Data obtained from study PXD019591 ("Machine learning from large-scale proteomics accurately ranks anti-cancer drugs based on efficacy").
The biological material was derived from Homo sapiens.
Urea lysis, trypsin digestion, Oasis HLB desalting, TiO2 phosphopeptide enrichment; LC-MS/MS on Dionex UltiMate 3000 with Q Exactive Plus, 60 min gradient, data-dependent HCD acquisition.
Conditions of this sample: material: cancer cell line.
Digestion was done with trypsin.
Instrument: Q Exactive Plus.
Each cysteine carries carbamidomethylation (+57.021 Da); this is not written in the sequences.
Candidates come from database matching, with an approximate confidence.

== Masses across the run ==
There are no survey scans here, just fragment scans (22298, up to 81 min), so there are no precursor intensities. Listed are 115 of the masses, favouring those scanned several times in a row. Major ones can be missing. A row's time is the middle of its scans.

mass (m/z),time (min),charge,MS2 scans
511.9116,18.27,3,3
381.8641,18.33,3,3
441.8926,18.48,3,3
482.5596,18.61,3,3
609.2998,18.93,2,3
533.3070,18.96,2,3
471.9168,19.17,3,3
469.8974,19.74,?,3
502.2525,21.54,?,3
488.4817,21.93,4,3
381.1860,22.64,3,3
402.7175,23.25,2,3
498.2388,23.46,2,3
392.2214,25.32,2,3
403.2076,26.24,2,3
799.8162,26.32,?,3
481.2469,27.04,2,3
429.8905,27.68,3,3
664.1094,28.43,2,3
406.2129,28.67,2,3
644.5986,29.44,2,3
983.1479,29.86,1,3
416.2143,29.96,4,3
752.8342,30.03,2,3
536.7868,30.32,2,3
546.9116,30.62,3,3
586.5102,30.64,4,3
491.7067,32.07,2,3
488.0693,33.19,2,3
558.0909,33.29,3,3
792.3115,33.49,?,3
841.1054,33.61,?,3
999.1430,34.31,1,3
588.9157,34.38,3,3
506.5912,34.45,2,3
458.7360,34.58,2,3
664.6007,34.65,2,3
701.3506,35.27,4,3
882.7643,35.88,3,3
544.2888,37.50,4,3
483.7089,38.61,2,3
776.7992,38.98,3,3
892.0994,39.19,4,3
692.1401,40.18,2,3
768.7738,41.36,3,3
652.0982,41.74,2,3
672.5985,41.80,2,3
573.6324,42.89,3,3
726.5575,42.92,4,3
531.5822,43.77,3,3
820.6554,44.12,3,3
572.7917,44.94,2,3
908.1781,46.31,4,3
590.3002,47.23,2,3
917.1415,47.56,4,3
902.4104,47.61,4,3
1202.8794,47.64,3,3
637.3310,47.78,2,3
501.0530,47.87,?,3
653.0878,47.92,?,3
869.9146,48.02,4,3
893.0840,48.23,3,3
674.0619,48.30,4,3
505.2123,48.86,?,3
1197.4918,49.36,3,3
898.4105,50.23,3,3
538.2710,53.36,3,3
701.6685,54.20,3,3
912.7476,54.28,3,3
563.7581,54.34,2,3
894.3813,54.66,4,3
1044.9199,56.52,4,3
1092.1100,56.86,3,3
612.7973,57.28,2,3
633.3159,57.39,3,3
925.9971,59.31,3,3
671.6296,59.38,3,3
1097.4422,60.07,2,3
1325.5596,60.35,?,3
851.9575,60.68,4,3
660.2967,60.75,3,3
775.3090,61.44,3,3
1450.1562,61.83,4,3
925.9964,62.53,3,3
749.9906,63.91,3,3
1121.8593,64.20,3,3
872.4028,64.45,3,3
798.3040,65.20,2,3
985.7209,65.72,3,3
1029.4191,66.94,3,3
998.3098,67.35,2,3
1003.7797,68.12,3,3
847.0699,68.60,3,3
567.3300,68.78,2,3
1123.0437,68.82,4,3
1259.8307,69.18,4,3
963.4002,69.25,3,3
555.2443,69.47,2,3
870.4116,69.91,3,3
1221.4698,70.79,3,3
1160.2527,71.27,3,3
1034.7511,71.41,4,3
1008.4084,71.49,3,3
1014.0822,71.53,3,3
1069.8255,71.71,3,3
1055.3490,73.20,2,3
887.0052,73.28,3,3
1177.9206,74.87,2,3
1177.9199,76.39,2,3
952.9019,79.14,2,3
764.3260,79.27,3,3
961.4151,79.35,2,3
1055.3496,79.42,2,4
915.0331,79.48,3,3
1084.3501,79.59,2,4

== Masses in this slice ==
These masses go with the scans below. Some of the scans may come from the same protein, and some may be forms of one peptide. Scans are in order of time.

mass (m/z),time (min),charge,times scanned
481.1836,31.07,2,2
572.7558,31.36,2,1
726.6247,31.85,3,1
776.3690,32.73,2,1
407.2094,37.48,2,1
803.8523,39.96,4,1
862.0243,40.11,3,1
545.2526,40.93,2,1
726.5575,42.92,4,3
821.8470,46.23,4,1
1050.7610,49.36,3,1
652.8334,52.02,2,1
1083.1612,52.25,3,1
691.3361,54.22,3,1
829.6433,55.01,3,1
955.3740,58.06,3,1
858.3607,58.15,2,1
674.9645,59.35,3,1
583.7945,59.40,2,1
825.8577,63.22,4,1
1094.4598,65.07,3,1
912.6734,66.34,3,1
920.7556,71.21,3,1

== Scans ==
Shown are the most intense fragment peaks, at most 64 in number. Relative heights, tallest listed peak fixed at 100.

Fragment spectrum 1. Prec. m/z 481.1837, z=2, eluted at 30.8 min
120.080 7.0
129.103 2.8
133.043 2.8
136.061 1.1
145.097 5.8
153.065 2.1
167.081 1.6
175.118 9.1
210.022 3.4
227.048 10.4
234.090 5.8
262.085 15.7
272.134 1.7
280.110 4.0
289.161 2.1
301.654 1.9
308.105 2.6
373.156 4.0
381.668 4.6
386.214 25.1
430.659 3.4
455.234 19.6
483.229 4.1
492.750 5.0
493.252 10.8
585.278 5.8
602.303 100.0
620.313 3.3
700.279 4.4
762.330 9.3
Candidates: {"TCFS(ph)PNR": 0.99}
Peak identities: 602.303 = y5-H3PO4, 386.214 = y3, 455.234 = y4-H3PO4, 262.085 = b2, 762.330 = y6-H3PO4, 175.118 = y1, 120.080 = imm F, 234.090 = a2, 381.668 = y6-H3PO4^2+, 700.279 = y5, 280.110 = int(CF-CO), 430.659 = y6^2+, 133.043 = imm C(cam), 308.105 = int(CF), 289.161 = y2, 301.654 = y5-H3PO4^2+, 272.134 = y2-NH3

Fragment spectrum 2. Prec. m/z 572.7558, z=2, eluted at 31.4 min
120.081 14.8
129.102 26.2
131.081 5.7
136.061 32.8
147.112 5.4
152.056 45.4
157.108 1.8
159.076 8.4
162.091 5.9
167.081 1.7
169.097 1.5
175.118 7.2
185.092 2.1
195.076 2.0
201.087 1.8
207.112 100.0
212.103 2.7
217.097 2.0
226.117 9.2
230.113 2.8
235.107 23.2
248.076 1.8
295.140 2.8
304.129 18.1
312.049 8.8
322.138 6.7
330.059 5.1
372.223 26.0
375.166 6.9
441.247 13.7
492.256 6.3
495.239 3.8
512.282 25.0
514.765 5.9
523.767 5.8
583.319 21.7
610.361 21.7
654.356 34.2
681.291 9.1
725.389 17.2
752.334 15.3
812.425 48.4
Candidates: {"SFSAAAAS(ph)PQK": 0.99}
Peak identities: 207.112 = a2, 812.425 = y9-H3PO4, 654.356 = y7-H3PO4, 129.102 = y1-H2O, 372.223 = y3, 512.282 = y5-H3PO4, 235.107 = b2, 583.319 = y6-H3PO4, 304.129 = b3-H2O, 725.389 = y8-H3PO4, 752.334 = y7, 120.081 = imm F, 441.247 = y4-H3PO4, 226.117 = int(PQ), 681.291 = y6, 159.076 = int(SA), 375.166 = b4-H2O, 322.138 = b3, 523.767 = p-H3PO4^2+, 131.081 = int(SA-CO), 147.112 = y1, 230.113 = int(SAA), 212.103 = int(SAA-H2O), 217.097 = b2-H2O

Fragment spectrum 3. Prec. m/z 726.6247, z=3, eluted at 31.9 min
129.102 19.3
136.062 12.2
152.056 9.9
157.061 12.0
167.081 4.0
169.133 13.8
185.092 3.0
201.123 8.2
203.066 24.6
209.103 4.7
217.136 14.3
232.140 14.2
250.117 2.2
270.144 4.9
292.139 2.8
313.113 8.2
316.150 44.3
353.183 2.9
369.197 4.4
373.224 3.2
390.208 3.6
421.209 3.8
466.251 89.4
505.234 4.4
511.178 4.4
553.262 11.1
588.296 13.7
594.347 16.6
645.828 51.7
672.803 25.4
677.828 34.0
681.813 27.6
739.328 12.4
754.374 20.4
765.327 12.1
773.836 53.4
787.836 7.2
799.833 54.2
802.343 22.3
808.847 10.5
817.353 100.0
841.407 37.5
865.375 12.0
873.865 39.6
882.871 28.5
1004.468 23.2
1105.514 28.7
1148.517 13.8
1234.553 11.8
Candidates: {"SDIMSS(ph)DQETYSCKPHGR": 0.95}
Peak identities: 817.353 = y14-H3PO4^2+, 466.251 = y4, 773.836 = y13-H3PO4^2+, 316.150 = b3, 841.407 = y7, 1105.514 = y9, 882.871 = y15-H3PO4^2+, 681.813 = y11^2+, 672.803 = y11-H2O^2+, 203.066 = b2, 1004.468 = y8, 754.374 = y6, 594.347 = y5, 232.140 = y2, 739.328 = y12^2+, 1234.553 = y10, 553.262 = y9^2+, 369.197 = y3, 421.209 = y7^2+, 292.139 = int(PHG)

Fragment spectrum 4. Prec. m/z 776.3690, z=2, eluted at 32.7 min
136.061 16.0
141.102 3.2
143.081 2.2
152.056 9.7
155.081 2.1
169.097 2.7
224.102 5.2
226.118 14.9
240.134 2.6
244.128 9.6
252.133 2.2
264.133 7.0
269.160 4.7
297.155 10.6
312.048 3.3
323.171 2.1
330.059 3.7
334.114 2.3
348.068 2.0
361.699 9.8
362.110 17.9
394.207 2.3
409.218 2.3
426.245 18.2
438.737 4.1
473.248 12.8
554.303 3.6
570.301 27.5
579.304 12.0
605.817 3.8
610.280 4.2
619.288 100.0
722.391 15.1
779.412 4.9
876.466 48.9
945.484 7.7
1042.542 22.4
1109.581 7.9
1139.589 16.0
Candidates: {"AATAPPS(ph)PGPAQPGPR": 0.99}
Peak identities: 619.288 = y12^2+, 876.466 = y9, 570.301 = y12-H3PO4^2+, 1042.542 = y11-H3PO4, 426.245 = y4, 362.110 = int(PPS(ph)), 1139.589 = y12-H3PO4, 722.391 = y7, 226.118 = b3-H2O, 473.248 = y10-H3PO4^2+, 297.155 = b4-H2O, 244.128 = b3, 945.484 = y10-H3PO4, 779.412 = y8, 610.280 = y12-H2O^2+, 438.737 = y9^2+, 605.817 = y13-H3PO4^2+, 554.303 = y5, 141.102 = int(AP-CO), 169.097 = int(AP), 409.218 = y4-NH3, 394.207 = b5-H2O, 143.081 = b2, 252.133 = int(PGP), 323.171 = int(PGPA), 155.081 = int(PG)

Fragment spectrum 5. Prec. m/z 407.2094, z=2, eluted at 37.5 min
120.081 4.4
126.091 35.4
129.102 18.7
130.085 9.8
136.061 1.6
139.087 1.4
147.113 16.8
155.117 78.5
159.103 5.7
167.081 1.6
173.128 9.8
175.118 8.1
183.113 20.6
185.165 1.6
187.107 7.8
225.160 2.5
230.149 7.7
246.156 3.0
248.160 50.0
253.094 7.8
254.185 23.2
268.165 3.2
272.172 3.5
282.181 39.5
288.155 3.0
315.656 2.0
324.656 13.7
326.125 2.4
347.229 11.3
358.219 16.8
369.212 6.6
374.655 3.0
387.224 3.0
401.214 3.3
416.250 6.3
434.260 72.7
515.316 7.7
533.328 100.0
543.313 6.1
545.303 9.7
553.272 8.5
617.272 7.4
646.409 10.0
Candidates: {"S(ph)LVSVTK": 0.99}
Peak identities: 533.328 = y5, 434.260 = y4, 248.160 = y2, 282.181 = b3-H3PO4, 183.113 = b2-H3PO4, 129.102 = y1-H2O, 147.113 = y1, 358.219 = p-H3PO4^2+, 347.229 = y3, 646.409 = y6, 130.085 = y1-NH3, 187.107 = int(VS), 253.094 = a2, 515.316 = y5-H2O, 230.149 = y2-H2O, 369.212 = b4-H3PO4, 416.250 = y4-H2O, 387.224 = int(VSVT), 288.155 = int(SVT)

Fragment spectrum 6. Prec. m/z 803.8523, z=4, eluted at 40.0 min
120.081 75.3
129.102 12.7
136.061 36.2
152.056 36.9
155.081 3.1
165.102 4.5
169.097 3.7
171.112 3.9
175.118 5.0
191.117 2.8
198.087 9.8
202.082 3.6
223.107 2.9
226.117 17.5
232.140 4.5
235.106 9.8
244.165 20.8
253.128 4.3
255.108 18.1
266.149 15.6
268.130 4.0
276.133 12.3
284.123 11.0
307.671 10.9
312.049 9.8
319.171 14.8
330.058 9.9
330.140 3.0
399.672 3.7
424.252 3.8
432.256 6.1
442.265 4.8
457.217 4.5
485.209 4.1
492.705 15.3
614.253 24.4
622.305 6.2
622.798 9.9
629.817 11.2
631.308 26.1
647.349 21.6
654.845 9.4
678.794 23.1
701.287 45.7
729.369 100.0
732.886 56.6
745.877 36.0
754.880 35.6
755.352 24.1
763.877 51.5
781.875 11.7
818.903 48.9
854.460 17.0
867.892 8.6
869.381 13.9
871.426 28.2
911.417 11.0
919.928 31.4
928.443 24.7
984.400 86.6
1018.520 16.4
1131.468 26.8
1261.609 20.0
Candidates: {"AFEHESPADFQNSQS(ph)PVQDQDKSQLSGR": 0.95}
Peak identities: 729.369 = y13^2+, 984.400 = b9, 120.081 = imm F, 763.877 = y14-H3PO4^2+, 701.287 = b6, 871.426 = y16-H3PO4^2+, 1131.468 = b10, 631.308 = y11^2+, 928.443 = y17-H3PO4^2+, 614.253 = b5, 647.349 = y6, 1261.609 = y11, 1018.520 = y9, 492.705 = b9^2+, 319.171 = y3, 869.381 = b8, 276.133 = int(FQ), 284.123 = int(PAD), 911.417 = y16-H2O^2+, 622.798 = y11-NH3^2+, 867.892 = y15-H2O^2+, 622.305 = y11-H2O^2+, 432.256 = y4, 175.118 = y1, 232.140 = y2, 457.217 = a4, 485.209 = b4, 169.097 = int(PA), 399.672 = b7^2+, 202.082 = int(NS), 330.140 = b3-H2O, 191.117 = a2

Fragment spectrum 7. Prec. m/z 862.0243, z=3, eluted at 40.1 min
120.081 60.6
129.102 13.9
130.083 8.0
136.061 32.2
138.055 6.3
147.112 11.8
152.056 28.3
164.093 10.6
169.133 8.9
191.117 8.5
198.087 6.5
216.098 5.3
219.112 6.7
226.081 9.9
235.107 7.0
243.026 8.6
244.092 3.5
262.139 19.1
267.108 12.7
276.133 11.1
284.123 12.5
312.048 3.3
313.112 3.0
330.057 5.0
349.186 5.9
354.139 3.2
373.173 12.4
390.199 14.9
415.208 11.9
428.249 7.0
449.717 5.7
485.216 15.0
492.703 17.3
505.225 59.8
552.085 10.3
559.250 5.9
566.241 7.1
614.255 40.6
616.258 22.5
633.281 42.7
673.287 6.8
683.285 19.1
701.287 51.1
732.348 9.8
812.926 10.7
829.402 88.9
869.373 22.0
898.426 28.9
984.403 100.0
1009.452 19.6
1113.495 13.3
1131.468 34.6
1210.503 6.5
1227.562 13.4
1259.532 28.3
Compared with scan 6, the neutral mass is about 628.33 Da lighter. Recurring here: scan 6's b4, b5, b6, b8, b9, b9^2+ and b10. Moved by the same mass, divided by the ion's charge: that scan's y9 to 390.199 (y3 here), y11 to 633.281 (y5 here), y13^2+ to 415.208 (y7^2+ here).
Candidates: {"AFEHESPADFQNSQS(ph)PVQDQDK": 0.98}
Peak identities: 984.403 = b9, 829.402 = y7, 120.081 = imm F, 505.225 = y4, 701.287 = b6, 633.281 = y5, 614.255 = b5, 1131.468 = b10, 898.426 = y8-H3PO4, 1259.532 = b11, 616.258 = y5-NH3, 869.373 = b8, 262.139 = y2, 683.285 = b6-H2O, 492.703 = b9^2+, 485.216 = b4, 390.199 = y3, 129.102 = y1-H2O, 1227.562 = y11-H3PO4, 267.108 = int(EH), 284.123 = int(PAD), 373.173 = y3-NH3, 415.208 = y7^2+, 147.112 = y1, 276.133 = int(FQ), 732.348 = y6, 191.117 = a2, 566.241 = b10^2+, 673.287 = a6, 219.112 = b2, 198.087 = int(SQ-H2O), 559.250 = int(PADFQ), 449.717 = y8-H3PO4^2+, 216.098 = int(SQ), 244.092 = int(QD), 354.139 = int(HES)

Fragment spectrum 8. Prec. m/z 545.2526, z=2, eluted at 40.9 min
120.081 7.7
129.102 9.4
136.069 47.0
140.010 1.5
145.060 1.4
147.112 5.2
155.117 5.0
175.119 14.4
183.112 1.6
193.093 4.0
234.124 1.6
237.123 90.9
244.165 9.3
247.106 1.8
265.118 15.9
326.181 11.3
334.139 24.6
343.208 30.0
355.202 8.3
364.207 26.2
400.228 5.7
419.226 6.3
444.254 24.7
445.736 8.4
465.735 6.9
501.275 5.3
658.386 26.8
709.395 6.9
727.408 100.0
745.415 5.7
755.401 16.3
Candidates: {"TYS(ph)LTTPAR": 0.99}
Peak identities: 727.408 = y7-H3PO4, 237.123 = a2, 343.208 = y3, 658.386 = y6, 364.207 = y7-H3PO4^2+, 444.254 = y4, 334.139 = b3-H3PO4, 265.118 = b2, 175.119 = y1, 326.181 = y3-NH3, 445.736 = y8-H3PO4^2+, 247.106 = b2-H2O

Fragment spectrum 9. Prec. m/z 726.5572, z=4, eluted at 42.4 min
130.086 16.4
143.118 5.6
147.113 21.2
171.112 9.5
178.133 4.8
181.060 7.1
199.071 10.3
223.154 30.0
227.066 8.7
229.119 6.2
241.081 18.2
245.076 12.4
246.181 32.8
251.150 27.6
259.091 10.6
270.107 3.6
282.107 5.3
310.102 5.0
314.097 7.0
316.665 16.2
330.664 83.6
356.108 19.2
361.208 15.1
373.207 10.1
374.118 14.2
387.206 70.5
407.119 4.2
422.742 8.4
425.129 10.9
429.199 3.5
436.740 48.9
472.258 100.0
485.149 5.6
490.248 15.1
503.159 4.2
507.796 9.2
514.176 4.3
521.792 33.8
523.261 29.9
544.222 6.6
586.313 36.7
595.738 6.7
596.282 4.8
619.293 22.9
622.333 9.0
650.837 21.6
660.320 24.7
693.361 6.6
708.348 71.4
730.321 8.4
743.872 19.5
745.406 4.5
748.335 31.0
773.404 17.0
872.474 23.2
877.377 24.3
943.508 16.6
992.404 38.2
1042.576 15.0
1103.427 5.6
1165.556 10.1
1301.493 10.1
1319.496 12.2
Candidates: {"HISGQHLVAVEEDAES(ph)EDEEEEDVK": 0.99}
Peak identities: 472.258 = b9^2+, 330.664 = b6^2+, 708.348 = b13^2+, 387.206 = b7^2+, 436.740 = b8^2+, 992.404 = y8, 586.313 = b11^2+, 521.792 = b10^2+, 246.181 = y2, 748.335 = y6, 223.154 = a2, 523.261 = b5, 251.150 = b2, 660.320 = b6, 877.377 = y7, 872.474 = b8, 619.293 = y5, 650.837 = b12^2+, 147.113 = y1, 743.872 = b14^2+, 356.108 = int(EED-H2O), 241.081 = int(EE-H2O), 773.404 = b7, 943.508 = b9, 130.086 = y1-NH3, 361.208 = y3, 490.248 = y4, 1042.576 = b10, 374.118 = int(EED), 245.076 = int(ED), 259.091 = int(EE), 171.112 = int(VA), 227.066 = int(ED-H2O), 730.321 = y6-H2O, 595.738 = y10-H3PO4^2+, 229.119 = int(VE), 1103.427 = y9-H2O, 143.118 = int(VA-CO), 745.406 = a7, 503.159 = int(EDEE), 429.199 = int(AVEE)

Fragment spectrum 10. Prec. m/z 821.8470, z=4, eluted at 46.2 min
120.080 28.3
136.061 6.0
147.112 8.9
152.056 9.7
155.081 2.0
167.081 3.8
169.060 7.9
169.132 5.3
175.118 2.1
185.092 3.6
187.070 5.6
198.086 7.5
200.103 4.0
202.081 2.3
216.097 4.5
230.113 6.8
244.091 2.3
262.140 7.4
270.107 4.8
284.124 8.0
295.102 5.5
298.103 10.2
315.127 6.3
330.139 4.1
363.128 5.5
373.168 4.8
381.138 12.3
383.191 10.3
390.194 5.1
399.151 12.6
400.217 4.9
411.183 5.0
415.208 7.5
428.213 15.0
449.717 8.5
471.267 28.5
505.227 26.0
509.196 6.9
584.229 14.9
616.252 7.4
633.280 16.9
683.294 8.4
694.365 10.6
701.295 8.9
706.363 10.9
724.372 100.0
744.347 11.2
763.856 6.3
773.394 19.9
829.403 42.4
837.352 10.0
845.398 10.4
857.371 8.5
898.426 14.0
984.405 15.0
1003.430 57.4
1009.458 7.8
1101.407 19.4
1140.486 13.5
Against scan 7, this peptide measures about 700.31 Da heavier. Shared peaks include scan 7's y1, y2, y3, y4, y5, y7 and y7^2+.
Candidates: {"EGETQGVAFEHESPADFQNSQS(ph)PVQDQDK": 0.85}
Peak identities: 829.403 = y7, 120.080 = imm F, 505.227 = y4, 633.280 = y5, 584.229 = b6-H2O, 898.426 = y8-H3PO4, 399.151 = b4-H2O, 298.103 = b3-H2O, 147.112 = y1, 701.295 = b13^2+, 449.717 = y8-H3PO4^2+, 683.294 = b7-H2O, 284.124 = int(PAD), 169.060 = b2-H2O, 415.208 = y7^2+, 616.252 = y5-NH3, 262.140 = y2, 187.070 = b2, 390.194 = y3, 373.168 = y3-NH3, 330.139 = int(QNS)

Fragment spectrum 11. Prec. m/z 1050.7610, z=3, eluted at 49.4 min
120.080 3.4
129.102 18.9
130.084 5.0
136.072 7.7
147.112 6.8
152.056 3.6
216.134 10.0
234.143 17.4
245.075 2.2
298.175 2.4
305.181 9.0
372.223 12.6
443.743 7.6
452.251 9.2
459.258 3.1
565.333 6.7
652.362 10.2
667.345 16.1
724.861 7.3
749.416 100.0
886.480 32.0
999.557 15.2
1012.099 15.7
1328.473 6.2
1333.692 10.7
Candidates: {"KSGVSS(ph)DNEDDDDEEDGNYLHPSLFASK": 0.90, "KSGVS(ph)SDNEDDDDEEDGNYLHPSLFASK": 0.10}
Peak identities (first sequence): 749.416 = y7, 886.480 = y8, 129.102 = y1-H2O, 234.143 = y2, 667.345 = y12^2+, 999.557 = y9, 372.223 = b4, 1333.692 = y12, 652.362 = y6, 216.134 = b2, 452.251 = y4, 305.181 = y3, 443.743 = y8^2+, 724.861 = y13^2+, 147.112 = y1, 565.333 = y5, 130.084 = y1-NH3, 120.080 = imm F, 459.258 = b5, 298.175 = int(PSL), 245.075 = int(ED)

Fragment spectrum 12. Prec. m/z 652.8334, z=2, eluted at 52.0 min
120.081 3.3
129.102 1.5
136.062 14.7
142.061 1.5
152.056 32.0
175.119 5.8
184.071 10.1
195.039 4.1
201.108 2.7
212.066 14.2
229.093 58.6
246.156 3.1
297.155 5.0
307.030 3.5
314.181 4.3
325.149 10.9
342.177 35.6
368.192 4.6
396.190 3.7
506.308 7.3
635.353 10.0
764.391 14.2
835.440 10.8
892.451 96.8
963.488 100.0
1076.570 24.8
Candidates: {"NNLAGAEELFAR": 0.99}
Peak identities: 963.488 = y9, 892.451 = y8, 229.093 = b2, 342.177 = b3, 1076.570 = y10, 764.391 = y6, 212.066 = b2-NH3, 325.149 = b3-NH3, 635.353 = y5, 506.308 = y4, 175.119 = y1, 314.181 = a3, 396.190 = b4-NH3, 120.081 = imm F, 246.156 = y2

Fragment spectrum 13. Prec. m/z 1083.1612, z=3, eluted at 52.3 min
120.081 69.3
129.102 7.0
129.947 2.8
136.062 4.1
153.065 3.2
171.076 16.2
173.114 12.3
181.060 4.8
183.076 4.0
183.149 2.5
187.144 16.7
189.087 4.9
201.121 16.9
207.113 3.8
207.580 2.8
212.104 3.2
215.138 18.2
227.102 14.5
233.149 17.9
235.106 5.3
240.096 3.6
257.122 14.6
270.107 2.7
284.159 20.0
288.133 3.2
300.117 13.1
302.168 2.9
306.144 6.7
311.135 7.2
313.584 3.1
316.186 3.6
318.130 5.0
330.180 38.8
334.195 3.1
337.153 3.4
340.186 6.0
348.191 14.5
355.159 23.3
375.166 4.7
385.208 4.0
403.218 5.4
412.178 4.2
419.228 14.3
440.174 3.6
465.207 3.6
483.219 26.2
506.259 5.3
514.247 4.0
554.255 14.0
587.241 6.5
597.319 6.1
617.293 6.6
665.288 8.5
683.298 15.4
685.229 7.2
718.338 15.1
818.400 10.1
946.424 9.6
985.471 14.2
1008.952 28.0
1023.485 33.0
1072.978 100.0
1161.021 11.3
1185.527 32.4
Candidates: {"LSFASETPLEKEPHS(ph)PADQPEQQAESTLT": 0.60, "LSFASET(ph)PLEKEPHSPADQPEQQAESTLT": 0.25}
Peak identities (first sequence): 1072.978 = b19^2+, 120.081 = imm F, 330.180 = b3-H2O, 1008.952 = b18^2+, 483.219 = int(QPEQ), 355.159 = int(QPE), 284.159 = int(STL-H2O), 215.138 = y2-H2O, 233.149 = y2, 201.121 = b2, 171.076 = int(ST-H2O), 683.298 = int(PEQQAE), 718.338 = b7-H2O, 257.122 = int(QQ), 348.191 = b3, 227.102 = int(EP), 419.228 = b4, 554.255 = int(PEQQA), 300.117 = int(SET-H2O), 818.400 = b15-H3PO4^2+, 685.229 = int(PHS(ph)PAD), 306.144 = int(SFA), 617.293 = b6-H2O, 597.319 = int(PLEKE), 340.186 = int(PLE), 403.218 = y4-H2O, 506.259 = b5, 235.106 = int(SF), 318.130 = int(SET), 189.087 = int(ST), 412.178 = int(PADQ), 207.113 = int(SF-CO), 316.186 = y3-H2O, 288.133 = int(SFA-H2O), 334.195 = y3, 302.168 = int(STL)

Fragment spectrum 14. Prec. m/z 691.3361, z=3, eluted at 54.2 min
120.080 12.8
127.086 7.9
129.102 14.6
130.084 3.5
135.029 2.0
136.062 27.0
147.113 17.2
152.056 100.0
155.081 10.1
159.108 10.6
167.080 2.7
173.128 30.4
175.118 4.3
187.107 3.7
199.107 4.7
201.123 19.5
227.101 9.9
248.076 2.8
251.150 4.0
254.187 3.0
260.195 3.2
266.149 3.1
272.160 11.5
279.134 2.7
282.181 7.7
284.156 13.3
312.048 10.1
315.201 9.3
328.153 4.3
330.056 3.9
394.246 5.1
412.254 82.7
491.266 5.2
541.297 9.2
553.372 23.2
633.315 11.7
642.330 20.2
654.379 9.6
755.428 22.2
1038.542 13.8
Candidates: {"SLAAGGES(ph)PALGPETLEPPAK": 0.99}
Peak identities: 412.254 = y4, 173.128 = a2, 755.428 = y7, 201.123 = b2, 147.113 = y1, 129.102 = y1-H2O, 1038.542 = y10, 272.160 = b3, 155.081 = int(GP), 227.101 = int(PE), 654.379 = y6, 315.201 = y3, 541.297 = y5, 127.086 = int(GP-CO), 282.181 = int(PAL), 491.266 = y9^2+, 394.246 = y4-H2O, 199.107 = int(PE-CO), 130.084 = y1-NH3, 266.149 = int(PPA)

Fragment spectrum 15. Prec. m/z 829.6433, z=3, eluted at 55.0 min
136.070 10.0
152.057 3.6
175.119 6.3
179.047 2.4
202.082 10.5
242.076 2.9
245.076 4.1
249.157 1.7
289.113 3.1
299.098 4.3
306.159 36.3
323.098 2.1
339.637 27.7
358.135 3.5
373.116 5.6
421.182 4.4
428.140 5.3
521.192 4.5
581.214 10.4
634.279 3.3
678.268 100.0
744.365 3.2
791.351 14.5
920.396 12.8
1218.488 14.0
Candidates: {"SNSSYLGSDEMGS(ph)GDELPCDMR": 0.75, "SNSS(ph)YLGSDEMGSGDELPCDMR": 0.10}
Peak identities (first sequence): 678.268 = y5, 306.159 = y2, 339.637 = y5^2+, 791.351 = y6, 1218.488 = y11-H3PO4, 920.396 = y7, 202.082 = b2, 581.214 = y4, 175.119 = y1, 373.116 = int(PCD), 521.192 = b5-H2O, 421.182 = y3, 245.076 = int(DE), 358.135 = b4-H2O, 634.279 = b6-H2O, 289.113 = b3

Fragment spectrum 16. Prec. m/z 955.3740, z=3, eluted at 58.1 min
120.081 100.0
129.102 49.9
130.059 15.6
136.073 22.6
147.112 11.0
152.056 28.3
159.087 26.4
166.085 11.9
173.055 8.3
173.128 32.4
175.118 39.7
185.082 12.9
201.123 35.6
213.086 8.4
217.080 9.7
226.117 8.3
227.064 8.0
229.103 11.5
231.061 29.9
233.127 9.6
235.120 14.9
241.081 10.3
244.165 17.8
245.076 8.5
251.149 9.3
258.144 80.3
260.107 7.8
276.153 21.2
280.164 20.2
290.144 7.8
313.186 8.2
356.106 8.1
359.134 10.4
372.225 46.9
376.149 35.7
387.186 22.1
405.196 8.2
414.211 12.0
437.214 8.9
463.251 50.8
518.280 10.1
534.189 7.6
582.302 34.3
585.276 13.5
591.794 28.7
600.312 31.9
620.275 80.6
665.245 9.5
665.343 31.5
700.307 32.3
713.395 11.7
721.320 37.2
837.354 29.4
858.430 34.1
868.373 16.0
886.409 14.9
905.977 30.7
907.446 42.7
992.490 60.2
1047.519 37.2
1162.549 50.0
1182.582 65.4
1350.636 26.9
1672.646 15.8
Candidates: {"KSGVS(ph)SDNEDDDDEEDGNYLHPSLF": 0.45, "KSGVSS(ph)DNEDDDDEEDGNYLHPSLF": 0.40}
Peak identities (first sequence): 120.081 = imm F, 463.251 = y4, 1162.549 = y10, 372.225 = b4, 1047.519 = y9, 582.302 = y5-H2O, 600.312 = y5, 136.073 = imm Y, 414.211 = int(YLH), 166.085 = y1, 713.395 = y6

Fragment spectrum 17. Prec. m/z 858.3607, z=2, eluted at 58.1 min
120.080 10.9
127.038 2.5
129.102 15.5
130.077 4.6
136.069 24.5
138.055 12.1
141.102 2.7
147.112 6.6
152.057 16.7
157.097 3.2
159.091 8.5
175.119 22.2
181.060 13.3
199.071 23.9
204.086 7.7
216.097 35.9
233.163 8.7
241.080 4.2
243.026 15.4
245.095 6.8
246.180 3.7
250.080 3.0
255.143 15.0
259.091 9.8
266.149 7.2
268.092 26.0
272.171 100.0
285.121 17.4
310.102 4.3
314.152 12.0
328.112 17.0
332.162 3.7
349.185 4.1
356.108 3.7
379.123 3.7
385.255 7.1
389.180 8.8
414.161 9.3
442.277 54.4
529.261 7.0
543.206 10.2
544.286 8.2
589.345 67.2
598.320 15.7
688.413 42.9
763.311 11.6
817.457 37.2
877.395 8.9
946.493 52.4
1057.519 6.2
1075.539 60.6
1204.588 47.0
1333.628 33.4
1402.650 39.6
Candidates: {"SQS(ph)EEEEEVFGIPR": 0.99}
Peak identities: 272.171 = y2, 589.345 = y5, 1075.539 = y9, 442.277 = y4, 946.493 = y8, 1204.588 = y10, 688.413 = y6, 1402.650 = y12-H3PO4, 817.457 = y7, 216.097 = b2, 1333.628 = y11, 199.071 = b2-NH3, 175.119 = y1, 285.121 = b3-H3PO4, 255.143 = y2-NH3, 120.080 = imm F, 543.206 = b5-H3PO4, 259.091 = int(EE), 414.161 = b4-H3PO4, 385.255 = y3, 241.080 = int(EE-H2O)

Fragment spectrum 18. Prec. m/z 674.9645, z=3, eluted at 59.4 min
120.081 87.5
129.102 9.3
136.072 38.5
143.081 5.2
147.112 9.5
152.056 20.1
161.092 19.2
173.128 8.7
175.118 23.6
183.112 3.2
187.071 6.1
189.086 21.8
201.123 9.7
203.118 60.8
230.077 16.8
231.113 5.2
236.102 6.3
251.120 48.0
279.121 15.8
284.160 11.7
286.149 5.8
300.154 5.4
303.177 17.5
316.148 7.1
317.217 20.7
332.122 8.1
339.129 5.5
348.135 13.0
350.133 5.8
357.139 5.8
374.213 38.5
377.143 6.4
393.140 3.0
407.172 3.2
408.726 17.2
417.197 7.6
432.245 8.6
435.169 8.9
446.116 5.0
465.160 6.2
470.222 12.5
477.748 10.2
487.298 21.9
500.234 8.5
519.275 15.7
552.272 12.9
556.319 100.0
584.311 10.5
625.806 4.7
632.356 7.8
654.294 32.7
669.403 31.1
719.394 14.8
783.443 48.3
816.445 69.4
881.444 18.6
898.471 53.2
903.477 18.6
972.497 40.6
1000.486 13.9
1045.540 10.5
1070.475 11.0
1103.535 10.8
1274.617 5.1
Candidates: {"TSIDAYDNFDNIS(ph)LAQR": 0.99}
Peak identities: 556.319 = y5-H3PO4, 120.081 = imm F, 898.471 = y8-H3PO4, 783.443 = y7-H3PO4, 374.213 = y3, 654.294 = y5, 669.403 = y6-H3PO4, 175.118 = y1, 487.298 = y4, 189.086 = b2, 161.092 = a2, 303.177 = y2, 230.077 = int(DN), 470.222 = b5-H2O, 284.160 = b3-H2O, 1045.540 = y9-H3PO4, 201.123 = int(SI), 173.128 = int(SI-CO), 417.197 = b4, 316.148 = int(SID), 377.143 = int(DNF), 465.160 = int(DAYD), 187.071 = int(DA), 286.149 = y2-NH3, 350.133 = int(DAY), 300.154 = int(IDA), 1274.617 = y11-H3PO4, 183.112 = int(SI-H2O), 393.140 = int(YDN)

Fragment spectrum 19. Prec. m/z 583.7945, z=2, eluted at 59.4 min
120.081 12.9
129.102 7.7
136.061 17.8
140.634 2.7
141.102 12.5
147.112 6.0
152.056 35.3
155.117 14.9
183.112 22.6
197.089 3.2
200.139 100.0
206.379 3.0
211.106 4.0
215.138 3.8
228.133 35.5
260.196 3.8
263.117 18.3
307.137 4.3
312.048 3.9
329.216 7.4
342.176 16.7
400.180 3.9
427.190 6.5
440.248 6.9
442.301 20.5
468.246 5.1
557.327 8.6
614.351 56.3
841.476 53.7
Candidates: {"NINIGDIS(ph)IK": 0.99}
Peak identities: 200.139 = a2, 614.351 = y6-H3PO4, 841.476 = y8-H3PO4, 228.133 = b2, 442.301 = y4-H3PO4, 342.176 = b3, 557.327 = y5-H3PO4, 129.102 = y1-H2O, 329.216 = y3-H3PO4, 427.190 = y3, 147.112 = y1, 211.106 = b2-NH3, 400.180 = int(NIGD), 260.196 = y2

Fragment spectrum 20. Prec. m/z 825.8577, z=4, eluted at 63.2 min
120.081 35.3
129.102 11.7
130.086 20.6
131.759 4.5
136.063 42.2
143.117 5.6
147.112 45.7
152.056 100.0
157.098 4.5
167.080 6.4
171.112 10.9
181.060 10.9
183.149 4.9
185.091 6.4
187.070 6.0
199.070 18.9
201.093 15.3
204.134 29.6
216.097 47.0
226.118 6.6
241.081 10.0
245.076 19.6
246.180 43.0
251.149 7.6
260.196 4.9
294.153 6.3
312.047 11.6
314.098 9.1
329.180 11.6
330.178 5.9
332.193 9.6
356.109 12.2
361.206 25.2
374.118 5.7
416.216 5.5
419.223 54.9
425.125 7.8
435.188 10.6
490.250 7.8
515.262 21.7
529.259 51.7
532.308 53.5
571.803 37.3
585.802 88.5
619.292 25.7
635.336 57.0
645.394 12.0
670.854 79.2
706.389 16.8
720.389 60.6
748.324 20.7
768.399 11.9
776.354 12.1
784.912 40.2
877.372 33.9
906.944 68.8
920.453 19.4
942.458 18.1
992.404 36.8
Compared with scan 9, this peptide measures about 397.20 Da heavier. Recurring here: scan 9's y1, y2, y3, y4, y5, y6, y7 and y8. Moved by the same mass, divided by the ion's charge: that scan's b5 to 920.453 (b10 here), b6^2+ to 529.259 (b11^2+ here), b7^2+ to 585.802 (b12^2+ here), b8^2+ to 635.336 (b13^2+ here), b9^2+ to 670.854 (b14^2+ here).
Candidates: {"GSGPVHISGQHLVAVEEDAES(ph)EDEEEEDVK": 0.99}
Peak identities: 585.802 = b12^2+, 670.854 = b14^2+, 906.944 = b18^2+, 720.389 = b15^2+, 635.336 = b13^2+, 529.259 = b11^2+, 147.112 = y1, 246.180 = y2, 784.912 = b16^2+, 992.404 = y8, 877.372 = y7, 619.292 = y5, 361.206 = y3, 748.324 = y6, 130.086 = y1-NH3, 245.076 = int(ED), 920.453 = b10, 942.458 = b19^2+, 356.109 = int(EED-H2O), 129.102 = y1-H2O, 171.112 = int(VA), 490.250 = y4, 251.149 = int(HI), 187.070 = int(DA), 374.118 = int(EED), 143.117 = int(VA-CO)

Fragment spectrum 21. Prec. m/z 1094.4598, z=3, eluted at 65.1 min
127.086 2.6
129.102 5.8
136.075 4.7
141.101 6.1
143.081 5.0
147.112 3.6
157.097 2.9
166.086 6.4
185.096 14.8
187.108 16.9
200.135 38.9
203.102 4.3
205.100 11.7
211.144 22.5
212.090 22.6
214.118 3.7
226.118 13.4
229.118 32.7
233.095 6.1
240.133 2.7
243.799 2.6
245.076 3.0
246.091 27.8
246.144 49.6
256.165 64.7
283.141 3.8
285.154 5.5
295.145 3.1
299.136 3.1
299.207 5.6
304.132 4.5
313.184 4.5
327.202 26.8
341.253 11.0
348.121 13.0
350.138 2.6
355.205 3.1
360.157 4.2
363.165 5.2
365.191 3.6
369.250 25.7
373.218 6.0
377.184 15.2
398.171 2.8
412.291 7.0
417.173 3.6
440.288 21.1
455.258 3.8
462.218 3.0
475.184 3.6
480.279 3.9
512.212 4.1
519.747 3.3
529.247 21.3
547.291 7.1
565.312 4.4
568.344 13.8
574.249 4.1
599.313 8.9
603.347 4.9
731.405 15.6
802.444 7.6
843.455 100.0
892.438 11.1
Candidates: {"AALLAQYADVTDEEDEADEKDDS(ph)GATTMNI": 0.60, "AALLAQYADVTDEEDEADEKDDSGAT(ph)TMNI": 0.15, "AALLAQYADVT(ph)DEEDEADEKDDSGATTMNI": 0.10}
Peak identities (first sequence): 256.165 = b3, 246.144 = y2, 229.118 = y2-NH3, 369.250 = b4, 440.288 = b5, 731.405 = b7, 377.184 = y3, 568.344 = b6, 341.253 = a4, 802.444 = b8, 412.291 = a5, 363.165 = int(AQY), 143.081 = b2, 136.075 = imm Y, 313.184 = int(LAQ), 360.157 = y3-NH3

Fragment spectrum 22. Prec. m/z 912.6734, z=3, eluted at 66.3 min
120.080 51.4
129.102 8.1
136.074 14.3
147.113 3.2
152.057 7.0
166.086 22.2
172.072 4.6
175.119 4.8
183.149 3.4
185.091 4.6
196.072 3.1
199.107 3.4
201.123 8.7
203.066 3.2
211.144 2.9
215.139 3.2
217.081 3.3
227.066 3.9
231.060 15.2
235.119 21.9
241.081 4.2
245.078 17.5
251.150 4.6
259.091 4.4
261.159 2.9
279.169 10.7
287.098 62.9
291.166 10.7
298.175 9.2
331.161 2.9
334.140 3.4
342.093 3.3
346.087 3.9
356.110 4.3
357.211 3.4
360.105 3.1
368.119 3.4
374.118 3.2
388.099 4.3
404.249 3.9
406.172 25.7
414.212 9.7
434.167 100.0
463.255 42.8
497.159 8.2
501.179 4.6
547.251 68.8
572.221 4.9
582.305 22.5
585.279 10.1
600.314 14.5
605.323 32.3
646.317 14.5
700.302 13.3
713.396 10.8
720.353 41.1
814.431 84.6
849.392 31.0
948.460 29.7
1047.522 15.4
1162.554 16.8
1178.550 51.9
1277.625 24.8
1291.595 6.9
Candidates: {"SGVSS(ph)DNEDDDDEEDGNYLHPSLF": 0.75, "SGVS(ph)SDNEDDDDEEDGNYLHPSLF": 0.10}
Peak identities (first sequence): 287.098 = int(DGN), 120.080 = imm F, 463.255 = y4, 582.305 = y5-H2O, 166.086 = y1, 1162.554 = y10, 1047.522 = y9, 600.314 = y5, 136.074 = imm Y, 713.396 = y6, 279.169 = y2, 414.212 = int(YLH), 298.175 = int(PSL), 1291.595 = y11, 356.110 = int(DEE-H2O), 346.087 = int(DDD), 342.093 = int(EDD-H2O), 374.118 = int(DEE), 360.105 = int(EDD), 331.161 = b4, 261.159 = y2-H2O

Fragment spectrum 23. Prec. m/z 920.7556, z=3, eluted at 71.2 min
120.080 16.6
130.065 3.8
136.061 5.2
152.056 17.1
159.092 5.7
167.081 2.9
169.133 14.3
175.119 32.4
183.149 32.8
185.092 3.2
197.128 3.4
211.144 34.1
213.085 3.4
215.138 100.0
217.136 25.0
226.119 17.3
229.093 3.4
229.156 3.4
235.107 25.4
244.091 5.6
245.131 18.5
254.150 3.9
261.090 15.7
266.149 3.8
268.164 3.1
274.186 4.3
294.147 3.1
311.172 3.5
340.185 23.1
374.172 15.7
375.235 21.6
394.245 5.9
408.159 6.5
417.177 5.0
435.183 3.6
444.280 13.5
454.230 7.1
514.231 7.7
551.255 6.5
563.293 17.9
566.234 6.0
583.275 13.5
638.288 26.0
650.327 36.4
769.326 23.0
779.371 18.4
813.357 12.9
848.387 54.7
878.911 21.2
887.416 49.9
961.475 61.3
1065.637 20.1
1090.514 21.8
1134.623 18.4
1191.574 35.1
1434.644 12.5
Candidates: {"IMEFSAPLPLENETEIS(ph)ESGMTVR": 0.99}
Peak identities: 961.475 = y9-H3PO4, 848.387 = y8-H3PO4, 887.416 = y16-H3PO4^2+, 650.327 = y6, 1191.574 = y11-H3PO4, 211.144 = int(PL), 183.149 = int(PL-CO), 175.119 = y1, 235.107 = int(FS), 217.136 = a2, 340.185 = int(PLE), 1090.514 = y10-H3PO4, 375.235 = y3, 245.131 = b2, 779.371 = y7, 563.293 = y5, 120.080 = imm F, 374.172 = b3, 261.090 = int(ME), 583.275 = int(PLENE), 1434.644 = y13-H3PO4, 454.230 = int(PLEN), 408.159 = int(MEF), 244.091 = int(EN), 274.186 = y2, 435.183 = int(EFSA)

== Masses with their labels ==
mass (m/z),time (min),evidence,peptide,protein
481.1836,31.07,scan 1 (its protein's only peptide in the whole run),TCFS(ph)PNR,EIF3F (rests on one peptide)
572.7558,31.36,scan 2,SFSAAAAS(ph)PQK,AKIRIN2
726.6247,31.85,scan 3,SDIMSS(ph)DQETYSCKPHGR,CEP170
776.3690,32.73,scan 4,AATAPPS(ph)PGPAQPGPR,SAMD1
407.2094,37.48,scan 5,S(ph)LVSVTK,HSP90AB1 (or a close relative)
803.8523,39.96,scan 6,AFEHESPADFQNSQS(ph)PVQDQDKSQLSGR,RBM6
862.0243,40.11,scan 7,AFEHESPADFQNSQS(ph)PVQDQDK,RBM6
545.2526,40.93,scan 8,TYS(ph)LTTPAR,IRS2
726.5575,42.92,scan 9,HISGQHLVAVEEDAES(ph)EDEEEEDVK,NPM1
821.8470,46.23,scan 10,EGETQGVAFEHESPADFQNSQS(ph)PVQDQDK,RBM6
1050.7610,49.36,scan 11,KSGVSS(ph)DNEDDDDEEDGNYLHPSLFASK (site uncertain),SFSWAP
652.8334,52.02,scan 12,NNLAGAEELFAR,CLTC
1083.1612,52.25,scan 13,LSFASETPLEKEPHS(ph)PADQPEQQAESTLT (site uncertain),ZNF106
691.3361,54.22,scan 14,SLAAGGES(ph)PALGPETLEPPAK,RFX1
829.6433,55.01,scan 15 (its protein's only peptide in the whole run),SNSSYLGSDEMGS(ph)GDELPCDMR (site uncertain),PREX1 (rests on one peptide)
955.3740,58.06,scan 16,KSGVS(ph)SDNEDDDDEEDGNYLHPSLF (site uncertain),SFSWAP
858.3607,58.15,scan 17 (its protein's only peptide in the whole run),SQS(ph)EEEEEVFGIPR,CRACR2A (rests on one peptide)
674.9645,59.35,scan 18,TSIDAYDNFDNIS(ph)LAQR,CLTC
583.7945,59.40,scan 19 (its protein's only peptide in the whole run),NINIGDIS(ph)IK,AP3S1 (rests on one peptide)
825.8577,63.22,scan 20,GSGPVHISGQHLVAVEEDAES(ph)EDEEEEDVK,NPM1
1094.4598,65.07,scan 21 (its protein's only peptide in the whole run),AALLAQYADVTDEEDEADEKDDS(ph)GATTMNI (site uncertain),CCDC43 (rests on one peptide)
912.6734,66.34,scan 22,SGVSS(ph)DNEDDDDEEDGNYLHPSLF (site uncertain),SFSWAP
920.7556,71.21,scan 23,IMEFSAPLPLENETEIS(ph)ESGMTVR,CEP170

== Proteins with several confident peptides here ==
- Scans 3 and 23: 2 peptides of Centrosomal protein of 170 kDa (CEP170, Q5SW79). These scans cover residues 603-626 and 1037-1054 of its 1584 residues.
- Scans 6, 7 and 10: 3 peptides of RNA-binding protein 6 (RBM6, P78332). These scans cover residues 341-375 of its 1123 residues.
- Scans 9 and 20: 2 peptides of Nucleophosmin (NPM1, P06748). These scans cover residues 105-134 of its 294 residues.
- Scans 11, 16 and 22: 3 peptides of Splicing factor, suppressor of white-apricot homolog (SFSWAP, Q12872). These scans cover residues 278-305 of its 951 residues.
- Scans 12 and 18: 2 peptides of Clathrin heavy chain 1 (CLTC, Q00610). These scans cover residues 355-366 and 1482-1498 of its 1675 residues.